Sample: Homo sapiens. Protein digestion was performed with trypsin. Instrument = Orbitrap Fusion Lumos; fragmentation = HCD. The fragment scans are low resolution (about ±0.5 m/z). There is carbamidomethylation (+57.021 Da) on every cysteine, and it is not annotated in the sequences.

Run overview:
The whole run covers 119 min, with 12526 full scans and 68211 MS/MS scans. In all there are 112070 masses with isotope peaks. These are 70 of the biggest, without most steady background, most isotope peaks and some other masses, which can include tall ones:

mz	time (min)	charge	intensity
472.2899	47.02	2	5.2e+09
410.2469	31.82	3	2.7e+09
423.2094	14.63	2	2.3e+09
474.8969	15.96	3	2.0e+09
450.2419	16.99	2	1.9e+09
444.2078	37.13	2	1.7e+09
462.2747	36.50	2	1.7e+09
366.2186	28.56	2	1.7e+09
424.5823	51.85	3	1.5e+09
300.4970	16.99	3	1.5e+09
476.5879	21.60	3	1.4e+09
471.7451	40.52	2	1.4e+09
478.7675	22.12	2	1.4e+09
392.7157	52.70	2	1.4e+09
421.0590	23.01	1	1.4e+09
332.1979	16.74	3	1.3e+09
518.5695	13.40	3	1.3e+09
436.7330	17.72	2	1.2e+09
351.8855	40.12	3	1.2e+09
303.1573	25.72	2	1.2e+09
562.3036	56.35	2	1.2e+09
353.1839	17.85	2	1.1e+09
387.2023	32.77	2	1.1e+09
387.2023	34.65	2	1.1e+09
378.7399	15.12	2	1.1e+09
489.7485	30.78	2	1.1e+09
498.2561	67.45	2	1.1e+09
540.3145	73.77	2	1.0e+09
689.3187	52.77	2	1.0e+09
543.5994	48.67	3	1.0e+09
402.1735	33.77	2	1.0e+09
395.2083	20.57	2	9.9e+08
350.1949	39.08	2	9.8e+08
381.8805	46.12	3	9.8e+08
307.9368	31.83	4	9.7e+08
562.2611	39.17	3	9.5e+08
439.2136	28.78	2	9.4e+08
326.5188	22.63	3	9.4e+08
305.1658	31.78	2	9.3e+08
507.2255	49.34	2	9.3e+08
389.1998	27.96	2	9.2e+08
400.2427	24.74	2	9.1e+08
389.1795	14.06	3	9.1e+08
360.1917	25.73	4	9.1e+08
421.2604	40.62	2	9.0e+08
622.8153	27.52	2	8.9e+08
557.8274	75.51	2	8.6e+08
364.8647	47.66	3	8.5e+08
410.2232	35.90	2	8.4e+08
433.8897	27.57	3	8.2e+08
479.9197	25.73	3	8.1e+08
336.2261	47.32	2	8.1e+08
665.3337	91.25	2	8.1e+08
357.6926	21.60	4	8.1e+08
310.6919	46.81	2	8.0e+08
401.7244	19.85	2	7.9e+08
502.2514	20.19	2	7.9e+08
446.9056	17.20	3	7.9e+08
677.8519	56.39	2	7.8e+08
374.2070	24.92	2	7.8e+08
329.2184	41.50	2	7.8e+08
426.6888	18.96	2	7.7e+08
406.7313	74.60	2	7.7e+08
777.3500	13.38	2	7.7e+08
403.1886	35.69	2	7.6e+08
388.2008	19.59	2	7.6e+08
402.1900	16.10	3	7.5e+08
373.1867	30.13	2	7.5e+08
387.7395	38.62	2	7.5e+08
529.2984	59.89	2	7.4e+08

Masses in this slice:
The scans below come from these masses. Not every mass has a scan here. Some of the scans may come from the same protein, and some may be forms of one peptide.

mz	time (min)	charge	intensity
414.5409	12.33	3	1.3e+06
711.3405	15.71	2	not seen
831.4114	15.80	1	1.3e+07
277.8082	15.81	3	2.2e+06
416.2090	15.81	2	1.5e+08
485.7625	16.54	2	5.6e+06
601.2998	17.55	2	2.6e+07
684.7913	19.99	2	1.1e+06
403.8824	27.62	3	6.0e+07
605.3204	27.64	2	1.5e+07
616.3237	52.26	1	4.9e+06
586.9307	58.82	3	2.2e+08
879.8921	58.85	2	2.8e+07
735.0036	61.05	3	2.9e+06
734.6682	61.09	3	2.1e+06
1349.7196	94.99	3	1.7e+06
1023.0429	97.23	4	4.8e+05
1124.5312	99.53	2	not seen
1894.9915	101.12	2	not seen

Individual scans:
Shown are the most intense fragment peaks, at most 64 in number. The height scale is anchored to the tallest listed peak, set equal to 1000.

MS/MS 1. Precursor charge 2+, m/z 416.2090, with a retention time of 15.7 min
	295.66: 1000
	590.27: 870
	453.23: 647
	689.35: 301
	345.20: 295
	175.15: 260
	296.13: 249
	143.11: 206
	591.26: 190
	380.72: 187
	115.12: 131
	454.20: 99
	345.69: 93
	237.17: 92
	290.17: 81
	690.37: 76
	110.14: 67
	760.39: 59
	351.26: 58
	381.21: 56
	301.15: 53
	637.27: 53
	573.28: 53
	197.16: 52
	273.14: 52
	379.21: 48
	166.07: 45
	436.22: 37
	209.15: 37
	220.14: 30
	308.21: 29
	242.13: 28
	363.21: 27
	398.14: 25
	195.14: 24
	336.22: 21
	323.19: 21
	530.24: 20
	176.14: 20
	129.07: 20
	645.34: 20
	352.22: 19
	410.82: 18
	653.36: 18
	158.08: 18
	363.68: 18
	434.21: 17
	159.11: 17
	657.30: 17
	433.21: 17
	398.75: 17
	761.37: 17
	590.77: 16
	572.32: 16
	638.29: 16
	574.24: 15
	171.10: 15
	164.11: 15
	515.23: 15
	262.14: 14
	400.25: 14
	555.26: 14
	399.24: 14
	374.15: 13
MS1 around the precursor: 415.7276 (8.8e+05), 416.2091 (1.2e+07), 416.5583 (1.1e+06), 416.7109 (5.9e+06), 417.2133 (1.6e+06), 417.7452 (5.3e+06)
Leading candidate: AAVHYDR
ID confidence: high
Fragment assignments: 295.66: y4^2+; 590.27: y4; 453.23: y3; 689.35: y5; 345.20: y5^2+; 175.15: y1; 143.11: b2; 380.72: y6^2+; 115.12: a2; 454.20: y3 13C; 290.17: y2; 690.37: y5 13C; 110.14: Imm-H; 760.39: y6; 351.26: a4; 573.28: y4-NH3; 273.14: y2-NH3; 379.21: b4; 436.22: y3-NH3; 242.13: b3; 761.37: y6 13C; 574.24: y4-NH3 13C

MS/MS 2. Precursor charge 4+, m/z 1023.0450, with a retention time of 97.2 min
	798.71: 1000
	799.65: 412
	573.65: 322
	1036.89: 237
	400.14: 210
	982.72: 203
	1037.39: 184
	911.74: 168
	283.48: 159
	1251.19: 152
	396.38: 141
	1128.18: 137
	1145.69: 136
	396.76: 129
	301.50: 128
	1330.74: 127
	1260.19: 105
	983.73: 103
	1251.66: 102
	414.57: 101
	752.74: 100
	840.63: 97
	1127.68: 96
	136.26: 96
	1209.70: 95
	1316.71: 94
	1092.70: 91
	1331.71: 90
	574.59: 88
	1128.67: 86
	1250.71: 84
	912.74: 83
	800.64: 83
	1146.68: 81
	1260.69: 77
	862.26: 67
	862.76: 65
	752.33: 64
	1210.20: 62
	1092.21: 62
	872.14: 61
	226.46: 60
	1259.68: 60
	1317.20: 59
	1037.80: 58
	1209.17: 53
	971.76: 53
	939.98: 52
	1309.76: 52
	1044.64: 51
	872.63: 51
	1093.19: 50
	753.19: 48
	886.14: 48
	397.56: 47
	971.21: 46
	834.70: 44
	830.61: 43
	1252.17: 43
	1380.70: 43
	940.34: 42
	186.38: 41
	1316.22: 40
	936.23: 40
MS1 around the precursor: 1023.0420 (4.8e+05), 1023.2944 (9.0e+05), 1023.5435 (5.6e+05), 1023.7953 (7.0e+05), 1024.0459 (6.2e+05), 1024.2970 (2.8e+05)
Leading candidate: [+43.0058]-GVTIPYRPKPSSSPVIFAGGQAYTIQGQYAIPQPDLTK
ID confidence: very low
Fragment assignments: 798.71: y7; 799.65: y7 13C; 573.65: y5; 1036.89: b29^3+; 400.14: y7^2+; 982.72: y9; 911.74: y8; 283.48: b3-H2O; 396.38: b4-H2O; 1145.69: y10; 301.50: b3; 1330.74: y12 or y37^3+; 983.73: y9 13C; 414.57: b4; 1127.68: b22^2+ or y10-H2O; 136.26: Imm-Y; 574.59: y5 13C; 912.74: y8 13C; 1146.68: y10 13C; 862.26: b16^2+; 971.21: b18^2+; 830.61: b7; 1380.70: b26^2+

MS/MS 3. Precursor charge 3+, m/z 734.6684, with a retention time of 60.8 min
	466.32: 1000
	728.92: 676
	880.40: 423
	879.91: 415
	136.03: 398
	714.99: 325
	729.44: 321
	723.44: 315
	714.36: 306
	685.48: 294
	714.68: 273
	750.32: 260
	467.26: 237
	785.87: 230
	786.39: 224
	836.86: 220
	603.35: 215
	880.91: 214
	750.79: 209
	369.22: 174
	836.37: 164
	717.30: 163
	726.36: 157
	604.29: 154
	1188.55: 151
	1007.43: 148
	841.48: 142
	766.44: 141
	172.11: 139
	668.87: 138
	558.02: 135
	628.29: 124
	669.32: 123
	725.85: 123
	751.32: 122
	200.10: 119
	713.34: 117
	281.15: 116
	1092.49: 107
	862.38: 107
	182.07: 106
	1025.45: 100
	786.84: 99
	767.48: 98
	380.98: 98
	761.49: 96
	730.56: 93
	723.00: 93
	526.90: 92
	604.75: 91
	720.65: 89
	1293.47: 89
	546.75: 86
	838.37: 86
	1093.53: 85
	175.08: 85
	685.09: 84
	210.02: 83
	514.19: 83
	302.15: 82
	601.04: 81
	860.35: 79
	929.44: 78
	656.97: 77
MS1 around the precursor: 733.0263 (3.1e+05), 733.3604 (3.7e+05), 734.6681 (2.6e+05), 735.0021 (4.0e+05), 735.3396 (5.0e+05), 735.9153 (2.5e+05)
Leading candidate: Q[+0.9840]ASRSTAYEDYYYHPPPR
ID confidence: fairly high
Fragment assignments: 466.32: y4; 728.92: p-H2O^3+; 879.91: y14^2+; 136.03: Imm-Y; 750.32: y11^2+; 467.26: y4 13C; 785.87: y12^2+; 836.86: y13^2+; 603.35: y5; 369.22: y3; 766.44: y6; 668.87: y10^2+; 628.29: b11-H2O^2+; 1092.49: y8; 604.75: y9^2+; 546.75: b10-H2O^2+ or y8^2+; 838.37: a8; 1093.53: y8 13C; 175.08: y1; 514.19: b5-NH3; 302.15: y5^2+; 929.44: y7

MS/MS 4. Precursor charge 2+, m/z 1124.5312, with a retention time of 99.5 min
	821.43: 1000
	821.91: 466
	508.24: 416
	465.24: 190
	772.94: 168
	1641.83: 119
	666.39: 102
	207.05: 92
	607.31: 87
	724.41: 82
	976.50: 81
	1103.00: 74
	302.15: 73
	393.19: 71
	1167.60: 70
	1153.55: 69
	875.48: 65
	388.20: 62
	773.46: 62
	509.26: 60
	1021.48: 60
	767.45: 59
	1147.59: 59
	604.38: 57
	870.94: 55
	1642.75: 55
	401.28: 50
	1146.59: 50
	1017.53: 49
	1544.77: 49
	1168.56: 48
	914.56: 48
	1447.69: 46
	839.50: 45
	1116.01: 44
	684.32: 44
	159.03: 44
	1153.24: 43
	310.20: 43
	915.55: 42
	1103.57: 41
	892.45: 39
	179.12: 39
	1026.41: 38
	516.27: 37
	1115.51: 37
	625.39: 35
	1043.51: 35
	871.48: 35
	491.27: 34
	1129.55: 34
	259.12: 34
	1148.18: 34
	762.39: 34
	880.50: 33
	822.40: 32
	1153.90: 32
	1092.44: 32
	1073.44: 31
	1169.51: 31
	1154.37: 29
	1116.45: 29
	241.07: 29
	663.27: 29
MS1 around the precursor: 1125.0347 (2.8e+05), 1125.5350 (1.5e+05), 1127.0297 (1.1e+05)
Leading candidate: [+43.0058]-YWDVPPPGFEHITPMQYK
ID confidence: fairly high
Fragment assignments: 821.43: y14^2+; 508.24: b3; 772.94: y13^2+; 1641.83: y14; 666.39: y5; 207.05: b1; 607.31: b4; 724.41: y12^2+; 393.19: b2; 773.46: a6; 509.26: b3 13C; 767.45: y6; 1642.75: y14 13C; 1146.59: y9; 1017.53: y8; 1544.77: y13; 1447.69: y12; 159.03: Imm-W; 310.20: y2; 179.12: a1; 1129.55: y9-NH3

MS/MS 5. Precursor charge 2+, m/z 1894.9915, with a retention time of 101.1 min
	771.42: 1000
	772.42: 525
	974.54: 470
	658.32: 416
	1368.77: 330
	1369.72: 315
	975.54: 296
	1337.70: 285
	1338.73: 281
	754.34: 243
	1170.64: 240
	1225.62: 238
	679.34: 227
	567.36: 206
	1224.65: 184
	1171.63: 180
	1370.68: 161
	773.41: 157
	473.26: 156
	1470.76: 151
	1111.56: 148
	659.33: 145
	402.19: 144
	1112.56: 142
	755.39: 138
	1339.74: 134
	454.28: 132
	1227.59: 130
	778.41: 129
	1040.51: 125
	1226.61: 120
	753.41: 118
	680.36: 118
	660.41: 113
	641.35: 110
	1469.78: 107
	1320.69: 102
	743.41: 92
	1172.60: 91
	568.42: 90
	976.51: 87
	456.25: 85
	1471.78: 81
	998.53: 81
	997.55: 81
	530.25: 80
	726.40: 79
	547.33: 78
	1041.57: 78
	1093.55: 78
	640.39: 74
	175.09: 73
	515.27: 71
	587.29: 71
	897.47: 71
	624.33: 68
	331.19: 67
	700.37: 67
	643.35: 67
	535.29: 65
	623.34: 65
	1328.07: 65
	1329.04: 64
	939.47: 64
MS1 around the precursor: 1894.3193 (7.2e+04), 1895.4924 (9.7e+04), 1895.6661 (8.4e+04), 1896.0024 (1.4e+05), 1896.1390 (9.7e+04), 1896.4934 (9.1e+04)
Leading candidate: AMQAAGQIPATALLPTMTPDGLAVTPTPVPVVGSQMTR
ID confidence: high
Fragment assignments: 771.42: b8; 772.42: b8 13C; 974.54: y9; 658.32: b7; 1368.77: y13; 1369.72: y13 13C; 975.54: y9 13C; 1337.70: b14; 1338.73: b14 13C; 754.34: b8-NH3; 1170.64: y11; 679.34: y6; 1224.65: b13; 1171.63: y11 13C; 473.26: b5; 1111.56: b12; 659.33: b7 13C; 402.19: b4; 755.39: b8-NH3 13C; 778.41: y7; 1040.51: b11; 753.41: b8-H2O; 680.36: y6 13C; 641.35: b7-NH3; 1469.78: y14; 1320.69: b14-NH3; 743.41: a8; 456.25: b5-NH3; 530.25: b6; 1041.57: b11 13C; 1093.55: b12-H2O; 640.39: b7-H2O; 331.19: b3; 535.29: y4; 939.47: b10

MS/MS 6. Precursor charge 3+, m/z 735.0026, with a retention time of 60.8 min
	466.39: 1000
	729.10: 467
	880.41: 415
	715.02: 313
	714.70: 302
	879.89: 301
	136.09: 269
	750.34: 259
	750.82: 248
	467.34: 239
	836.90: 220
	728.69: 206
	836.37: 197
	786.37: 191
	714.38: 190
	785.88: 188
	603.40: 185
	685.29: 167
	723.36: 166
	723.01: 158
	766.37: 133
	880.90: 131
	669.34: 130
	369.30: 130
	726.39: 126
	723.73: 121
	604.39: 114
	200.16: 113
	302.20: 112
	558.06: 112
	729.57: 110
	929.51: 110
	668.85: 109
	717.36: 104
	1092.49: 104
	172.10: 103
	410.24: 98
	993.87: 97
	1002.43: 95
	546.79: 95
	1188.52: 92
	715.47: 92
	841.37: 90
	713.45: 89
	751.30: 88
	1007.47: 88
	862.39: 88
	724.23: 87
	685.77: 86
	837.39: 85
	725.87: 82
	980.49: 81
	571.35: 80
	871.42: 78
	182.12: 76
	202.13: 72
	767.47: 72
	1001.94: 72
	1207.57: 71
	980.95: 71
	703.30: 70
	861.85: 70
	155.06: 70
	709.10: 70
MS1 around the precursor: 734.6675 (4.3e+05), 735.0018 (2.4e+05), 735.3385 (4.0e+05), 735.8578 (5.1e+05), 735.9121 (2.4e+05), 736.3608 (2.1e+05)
Leading candidate: Q[+0.9840]ASRSTAYEDYYYHPPPR at M+1
ID confidence: fairly high
Fragment assignments: 466.39: y4; 729.10: p-H2O^3+; 879.89: y14^2+; 136.09: Imm-Y; 750.34: y11^2+; 467.34: y4 13C; 836.37: y13^2+; 785.88: y12^2+; 603.40: y5; 685.29: b7-H2O; 766.37: y6; 369.30: y3; 302.20: y5^2+; 929.51: y7; 668.85: y10^2+; 1092.49: y8; 546.79: y8^2+ or b10-H2O^2+; 767.47: y6 13C; 1001.94: y16^2+; 1207.57: y9; 703.30: b7

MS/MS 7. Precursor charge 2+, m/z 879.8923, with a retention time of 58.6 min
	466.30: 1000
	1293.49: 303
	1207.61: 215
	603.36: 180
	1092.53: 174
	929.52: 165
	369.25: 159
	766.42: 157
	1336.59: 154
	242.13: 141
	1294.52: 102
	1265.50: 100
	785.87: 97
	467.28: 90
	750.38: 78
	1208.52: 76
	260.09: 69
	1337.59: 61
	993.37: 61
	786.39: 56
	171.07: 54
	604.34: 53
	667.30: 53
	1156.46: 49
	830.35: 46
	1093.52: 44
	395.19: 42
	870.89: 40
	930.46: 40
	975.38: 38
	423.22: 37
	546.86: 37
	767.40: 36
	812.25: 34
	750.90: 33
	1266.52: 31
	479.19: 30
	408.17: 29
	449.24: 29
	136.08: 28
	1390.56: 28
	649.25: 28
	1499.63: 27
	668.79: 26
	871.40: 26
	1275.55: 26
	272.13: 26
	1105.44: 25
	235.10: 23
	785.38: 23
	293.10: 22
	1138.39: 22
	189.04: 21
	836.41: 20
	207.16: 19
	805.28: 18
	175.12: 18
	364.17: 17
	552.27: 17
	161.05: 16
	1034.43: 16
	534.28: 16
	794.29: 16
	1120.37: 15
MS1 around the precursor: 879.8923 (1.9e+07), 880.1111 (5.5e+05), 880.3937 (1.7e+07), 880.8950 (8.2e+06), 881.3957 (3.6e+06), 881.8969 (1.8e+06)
Against scan 3, this peptide measures about 443.21 Da lighter. Shared peaks include scan 3's y4, y5, y6, y7, y8, y10^2+, y11^2+ and y12^2+.
Leading candidate: STAYEDYYYHPPPR
ID confidence: high
Fragment assignments: 466.30: y4; 1293.49: b10; 1207.61: y9; 603.36: y5; 1092.53: y8; 929.52: y7; 369.25: y3; 766.42: y6; 1336.59: y10; 242.13: b3-H2O; 1294.52: b10 13C; 1265.50: a10; 785.87: y12^2+; 467.28: y4 13C; 750.38: y11^2+; 1208.52: y9 13C; 260.09: b3; 1337.59: y10 13C; 993.37: b8; 171.07: b2-H2O; 667.30: b6; 1156.46: b9; 830.35: b7; 1093.52: y8 13C; 395.19: a4; 870.89: p-H2O^2+; 930.46: y7 13C; 975.38: b8-H2O; 423.22: b4; 546.86: y8^2+; 767.40: y6 13C; 812.25: b7-H2O; 449.24: y4-NH3; 136.08: Imm-Y; 1390.56: b11; 649.25: b6-H2O; 1499.63: y11; 668.79: y10^2+; 1275.55: b10-H2O; 272.13: y2; 1138.39: b9-H2O; 189.04: b2; 175.12: y1; 552.27: b5; 161.05: a2; 534.28: b5-H2O

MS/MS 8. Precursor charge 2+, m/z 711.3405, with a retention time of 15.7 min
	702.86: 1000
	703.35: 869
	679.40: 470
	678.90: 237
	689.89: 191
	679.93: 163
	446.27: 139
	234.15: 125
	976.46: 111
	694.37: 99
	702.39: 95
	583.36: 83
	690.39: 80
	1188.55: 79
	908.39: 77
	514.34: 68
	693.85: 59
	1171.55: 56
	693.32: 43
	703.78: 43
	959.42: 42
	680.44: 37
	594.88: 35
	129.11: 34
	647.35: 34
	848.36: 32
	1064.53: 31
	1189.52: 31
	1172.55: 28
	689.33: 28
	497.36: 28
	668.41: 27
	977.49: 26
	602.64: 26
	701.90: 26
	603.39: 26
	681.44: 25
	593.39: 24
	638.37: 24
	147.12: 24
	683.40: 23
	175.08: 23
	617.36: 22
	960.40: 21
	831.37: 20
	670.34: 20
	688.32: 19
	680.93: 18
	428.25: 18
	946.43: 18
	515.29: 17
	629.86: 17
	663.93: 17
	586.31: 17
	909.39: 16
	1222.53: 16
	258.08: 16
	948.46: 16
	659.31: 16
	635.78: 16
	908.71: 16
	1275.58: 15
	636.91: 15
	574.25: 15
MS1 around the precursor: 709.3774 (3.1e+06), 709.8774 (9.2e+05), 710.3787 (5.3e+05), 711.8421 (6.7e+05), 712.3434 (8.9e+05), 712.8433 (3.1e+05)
Leading candidate: [+43.0058]-RKADGYNQPDSK
ID confidence: low
Other candidates: RK[+43.0058]ADGYNQPDSK - very low
The doubt is over which residue is modified.
Fragment assignments, assuming the first: 446.27: y4; 234.15: y2; 976.46: b8; 702.39: p-H2O^2+; 1188.55: b10; 908.39: y8; 514.34: b4; 1171.55: b10-NH3; 959.42: b8-NH3; 129.11: y1-H2O; 848.36: b7; 1189.52: b10 13C; 1172.55: b10-NH3 13C; 497.36: b4-NH3; 977.49: b8 13C; 147.12: y1; 960.40: b8-NH3 13C; 831.37: b7-NH3; 670.34: y6-H2O; 515.29: b4 13C; 1275.58: b11; 574.25: y5

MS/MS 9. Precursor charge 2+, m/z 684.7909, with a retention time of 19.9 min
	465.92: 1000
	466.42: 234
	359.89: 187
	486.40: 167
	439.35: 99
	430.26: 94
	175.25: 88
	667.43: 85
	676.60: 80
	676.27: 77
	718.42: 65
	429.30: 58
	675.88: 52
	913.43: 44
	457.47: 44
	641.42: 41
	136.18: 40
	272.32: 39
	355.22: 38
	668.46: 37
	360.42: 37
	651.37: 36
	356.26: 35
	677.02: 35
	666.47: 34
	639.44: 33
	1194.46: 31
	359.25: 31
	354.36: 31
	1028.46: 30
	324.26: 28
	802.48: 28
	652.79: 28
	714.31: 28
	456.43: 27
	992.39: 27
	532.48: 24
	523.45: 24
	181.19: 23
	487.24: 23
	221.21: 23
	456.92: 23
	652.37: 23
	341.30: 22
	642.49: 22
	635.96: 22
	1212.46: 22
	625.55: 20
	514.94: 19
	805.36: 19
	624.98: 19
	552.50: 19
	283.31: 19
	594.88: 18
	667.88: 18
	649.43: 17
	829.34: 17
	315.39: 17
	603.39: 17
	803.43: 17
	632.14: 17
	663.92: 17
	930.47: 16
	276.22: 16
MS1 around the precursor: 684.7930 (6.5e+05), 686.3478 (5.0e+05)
Leading candidate: YCDPDSYHRR
ID confidence: medium
Fragment assignments: 465.92: y7^2+; 359.89: y5^2+; 439.35: b3; 175.25: y1; 718.42: y5; 675.88: p-H2O^2+; 651.37: b5; 1194.46: b9; 324.26: b2; 523.45: y8^2+

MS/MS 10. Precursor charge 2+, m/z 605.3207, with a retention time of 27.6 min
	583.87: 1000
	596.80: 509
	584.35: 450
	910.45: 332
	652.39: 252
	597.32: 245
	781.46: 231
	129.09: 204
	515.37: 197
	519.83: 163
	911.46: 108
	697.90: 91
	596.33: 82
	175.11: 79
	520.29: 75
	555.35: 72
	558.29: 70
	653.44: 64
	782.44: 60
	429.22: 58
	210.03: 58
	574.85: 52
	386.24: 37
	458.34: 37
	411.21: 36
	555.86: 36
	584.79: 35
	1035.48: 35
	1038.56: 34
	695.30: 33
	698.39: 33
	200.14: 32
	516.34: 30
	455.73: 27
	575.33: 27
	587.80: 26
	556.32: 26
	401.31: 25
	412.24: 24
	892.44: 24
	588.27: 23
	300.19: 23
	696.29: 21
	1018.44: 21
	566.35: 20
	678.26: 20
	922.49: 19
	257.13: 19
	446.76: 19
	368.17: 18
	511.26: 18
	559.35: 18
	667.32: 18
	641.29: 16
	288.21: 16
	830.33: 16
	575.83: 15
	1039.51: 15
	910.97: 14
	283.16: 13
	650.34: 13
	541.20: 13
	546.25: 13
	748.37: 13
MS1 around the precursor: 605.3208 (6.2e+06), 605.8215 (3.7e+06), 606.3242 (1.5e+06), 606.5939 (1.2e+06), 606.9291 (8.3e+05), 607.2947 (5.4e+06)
Leading candidate: [+43.0058]-GAKEEHGGLIR
ID confidence: fairly high
Fragment assignments: 596.80: p-H2O^2+; 910.45: y8; 652.39: y6; 781.46: y7; 515.37: y5; 519.83: y9^2+; 175.11: y1; 555.35: y10^2+; 558.29: b5; 653.44: y6 13C; 782.44: y7 13C; 429.22: b4; 458.34: y4; 411.21: b4-H2O; 1035.48: b10; 1038.56: y9; 695.30: b6; 516.34: y5 13C; 455.73: y8^2+; 892.44: y8-H2O; 300.19: b3; 1018.44: b10-NH3; 922.49: b9; 559.35: b5 13C; 288.21: y2; 1039.51: y9 13C; 283.16: b3-NH3

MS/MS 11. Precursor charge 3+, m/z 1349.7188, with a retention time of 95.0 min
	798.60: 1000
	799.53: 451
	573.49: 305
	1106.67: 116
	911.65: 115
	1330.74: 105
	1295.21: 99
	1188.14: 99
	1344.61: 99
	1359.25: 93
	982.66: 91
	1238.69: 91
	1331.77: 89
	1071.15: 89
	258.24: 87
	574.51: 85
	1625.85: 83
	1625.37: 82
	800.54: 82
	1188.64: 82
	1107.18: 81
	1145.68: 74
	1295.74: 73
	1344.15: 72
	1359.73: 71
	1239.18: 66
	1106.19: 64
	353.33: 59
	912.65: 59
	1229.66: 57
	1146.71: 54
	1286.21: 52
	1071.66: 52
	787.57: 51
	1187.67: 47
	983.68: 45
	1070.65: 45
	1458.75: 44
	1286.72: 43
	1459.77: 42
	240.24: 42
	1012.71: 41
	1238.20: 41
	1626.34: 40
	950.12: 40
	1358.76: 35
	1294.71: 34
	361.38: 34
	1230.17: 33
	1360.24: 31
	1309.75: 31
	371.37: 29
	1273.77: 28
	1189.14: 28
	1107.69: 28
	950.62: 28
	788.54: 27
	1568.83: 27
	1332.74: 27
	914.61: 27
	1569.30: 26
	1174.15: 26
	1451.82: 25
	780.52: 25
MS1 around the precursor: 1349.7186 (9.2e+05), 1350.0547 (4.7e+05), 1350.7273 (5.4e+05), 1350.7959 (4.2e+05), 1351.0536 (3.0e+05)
Leading candidate: unknown

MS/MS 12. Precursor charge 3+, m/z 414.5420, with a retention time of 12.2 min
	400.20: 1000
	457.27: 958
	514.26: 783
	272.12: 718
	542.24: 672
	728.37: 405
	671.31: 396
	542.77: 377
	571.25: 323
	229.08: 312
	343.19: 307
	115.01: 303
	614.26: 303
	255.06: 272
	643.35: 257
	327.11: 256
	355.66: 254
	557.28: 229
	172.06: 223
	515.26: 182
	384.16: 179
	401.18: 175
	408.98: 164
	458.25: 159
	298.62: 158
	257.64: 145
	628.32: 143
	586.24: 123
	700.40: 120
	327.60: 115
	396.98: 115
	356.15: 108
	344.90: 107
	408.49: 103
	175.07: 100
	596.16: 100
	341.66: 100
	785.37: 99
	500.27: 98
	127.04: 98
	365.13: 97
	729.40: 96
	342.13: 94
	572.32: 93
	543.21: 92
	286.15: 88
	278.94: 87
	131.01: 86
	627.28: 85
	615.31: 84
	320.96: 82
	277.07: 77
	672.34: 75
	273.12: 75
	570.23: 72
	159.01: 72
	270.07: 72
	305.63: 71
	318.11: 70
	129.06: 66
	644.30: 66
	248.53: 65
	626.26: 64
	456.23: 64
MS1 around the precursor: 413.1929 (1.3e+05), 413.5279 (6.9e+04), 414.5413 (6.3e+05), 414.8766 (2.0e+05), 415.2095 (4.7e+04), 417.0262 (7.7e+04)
Leading candidate: RGDWRDPSPR
ID confidence: high
Fragment assignments: 457.27: y7^2+; 272.12: y2; 671.31: b5; 571.25: y5; 175.07: y1; 342.13: y3-NH3; 572.32: y5 13C; 286.15: y5^2+; 277.07: y5-H2O^2+; 672.34: b5 13C; 159.01: Imm-W; 129.06: a1; 456.23: y4

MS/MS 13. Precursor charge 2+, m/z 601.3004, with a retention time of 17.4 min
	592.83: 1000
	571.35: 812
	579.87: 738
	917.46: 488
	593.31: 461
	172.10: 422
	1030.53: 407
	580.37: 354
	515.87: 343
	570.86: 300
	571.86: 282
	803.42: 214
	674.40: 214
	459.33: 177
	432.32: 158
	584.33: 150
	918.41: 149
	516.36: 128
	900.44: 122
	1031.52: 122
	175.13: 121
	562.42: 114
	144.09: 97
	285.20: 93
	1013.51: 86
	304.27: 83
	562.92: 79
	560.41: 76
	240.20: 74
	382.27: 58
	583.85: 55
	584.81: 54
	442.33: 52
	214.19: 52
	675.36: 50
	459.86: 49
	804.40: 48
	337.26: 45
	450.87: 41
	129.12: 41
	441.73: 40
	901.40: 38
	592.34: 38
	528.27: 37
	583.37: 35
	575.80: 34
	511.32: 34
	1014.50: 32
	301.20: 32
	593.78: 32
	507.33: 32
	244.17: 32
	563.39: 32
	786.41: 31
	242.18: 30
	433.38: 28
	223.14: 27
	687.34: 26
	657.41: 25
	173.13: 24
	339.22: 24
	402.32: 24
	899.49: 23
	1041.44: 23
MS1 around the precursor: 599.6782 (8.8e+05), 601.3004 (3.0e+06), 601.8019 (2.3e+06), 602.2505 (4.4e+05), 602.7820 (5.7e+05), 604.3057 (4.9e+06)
Leading candidate: [+43.0058]-QLNENKQER
ID confidence: fairly high
Fragment assignments: 917.46: y7; 172.10: b1; 1030.53: y8; 515.87: y8^2+; 803.42: y6; 674.40: y5; 459.33: y7^2+; 432.32: y3; 918.41: y7 13C; 900.44: y7-NH3; 1031.52: y8 13C; 175.13: y1; 144.09: a1; 285.20: b2; 1013.51: y8-NH3; 304.27: y2; 560.41: y4; 382.27: b3-NH3; 675.36: y5 13C; 804.40: y6 13C; 901.40: y7-NH3 13C; 592.34: p-H2O^2+; 528.27: b4; 511.32: b4-NH3; 1014.50: y8-NH3 13C; 786.41: y6-NH3; 433.38: y3 13C; 657.41: y5-NH3; 402.32: y6^2+; 899.49: y7-H2O

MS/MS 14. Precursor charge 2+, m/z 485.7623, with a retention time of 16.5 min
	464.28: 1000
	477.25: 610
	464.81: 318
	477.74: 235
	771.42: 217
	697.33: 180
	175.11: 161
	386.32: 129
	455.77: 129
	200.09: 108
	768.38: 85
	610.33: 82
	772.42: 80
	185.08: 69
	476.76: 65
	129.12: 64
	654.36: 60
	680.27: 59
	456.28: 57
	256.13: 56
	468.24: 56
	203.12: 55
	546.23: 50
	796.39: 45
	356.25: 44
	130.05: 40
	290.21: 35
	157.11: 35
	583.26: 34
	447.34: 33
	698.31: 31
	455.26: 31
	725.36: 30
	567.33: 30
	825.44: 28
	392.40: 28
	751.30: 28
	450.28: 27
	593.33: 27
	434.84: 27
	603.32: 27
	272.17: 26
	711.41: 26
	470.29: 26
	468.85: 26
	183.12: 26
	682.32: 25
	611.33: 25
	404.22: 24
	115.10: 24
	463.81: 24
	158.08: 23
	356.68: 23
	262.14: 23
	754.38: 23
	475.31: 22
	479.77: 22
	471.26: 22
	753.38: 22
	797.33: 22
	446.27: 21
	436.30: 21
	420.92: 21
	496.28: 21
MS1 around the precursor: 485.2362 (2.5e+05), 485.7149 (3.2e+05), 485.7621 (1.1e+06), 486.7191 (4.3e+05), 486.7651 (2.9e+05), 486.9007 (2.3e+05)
Leading candidate: [+43.0058]-RPAQSVNR
ID confidence: medium
Fragment assignments: 477.74: p-NH3^2+; 771.42: y7; 175.11: y1; 386.32: y7^2+; 200.09: b1; 768.38: a7; 772.42: y7 13C; 796.39: b7; 157.11: y1-H2O; 583.26: b5; 603.32: y5; 272.17: y2-NH3; 682.32: b6; 754.38: y7-NH3; 475.31: y4; 753.38: y7-H2O; 797.33: b7 13C; 496.28: b4

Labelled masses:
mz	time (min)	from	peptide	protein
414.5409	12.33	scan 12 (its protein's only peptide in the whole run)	RGDWRDPSPR	NEIL2 (rests on one peptide)
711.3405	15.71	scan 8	[+43.0058]-RKADGYNQPDSK (uncertain)	HNRNPR (or a close relative), if the peptide is right
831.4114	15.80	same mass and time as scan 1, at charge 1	AAVHYDR	ALYREF
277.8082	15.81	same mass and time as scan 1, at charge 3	AAVHYDR	ALYREF
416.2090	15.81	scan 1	AAVHYDR	ALYREF
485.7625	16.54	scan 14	[+43.0058]-RPAQSVNR (uncertain)	ALYREF, if the peptide is right
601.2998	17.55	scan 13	[+43.0058]-QLNENKQER	U2AF2
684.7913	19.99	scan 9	YCDPDSYHRR (uncertain)	U2AF2, if the peptide is right
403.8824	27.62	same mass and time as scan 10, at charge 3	[+43.0058]-GAKEEHGGLIR	U2AF2
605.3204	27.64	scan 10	[+43.0058]-GAKEEHGGLIR	U2AF2
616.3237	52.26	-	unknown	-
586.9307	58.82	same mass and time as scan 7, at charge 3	STAYEDYYYHPPPR	HNRNPR
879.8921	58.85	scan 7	STAYEDYYYHPPPR	HNRNPR
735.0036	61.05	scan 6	Q[+0.9840]ASRSTAYEDYYYHPPPR at M+1	HNRNPR
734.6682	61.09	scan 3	Q[+0.9840]ASRSTAYEDYYYHPPPR	HNRNPR
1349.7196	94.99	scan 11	unknown	-
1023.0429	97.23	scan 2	[+43.0058]-GVTIPYRPKPSSSPVIFAGGQAYTIQGQYAIPQPDLTK (only a guess)	PCBP2 (or a close relative), if the peptide is right
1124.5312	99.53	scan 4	[+43.0058]-YWDVPPPGFEHITPMQYK	U2AF2
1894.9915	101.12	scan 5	AMQAAGQIPATALLPTMTPDGLAVTPTPVPVVGSQMTR	U2AF2

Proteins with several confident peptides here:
- Scans 3, 6 and 7: 2 peptides of Heterogeneous nuclear ribonucleoprotein R (HNRNPR, O43390). These scans cover residues 424-441 of its 633 residues. Scan 8 may belong here too.
- Scans 4, 5, 10 and 13: 4 peptides of Splicing factor U2AF 65 kDa subunit (U2AF2, P26368). These scans cover residues 10-18, 68-78 and 91-146 of its 475 residues. Scan 9 may belong here too.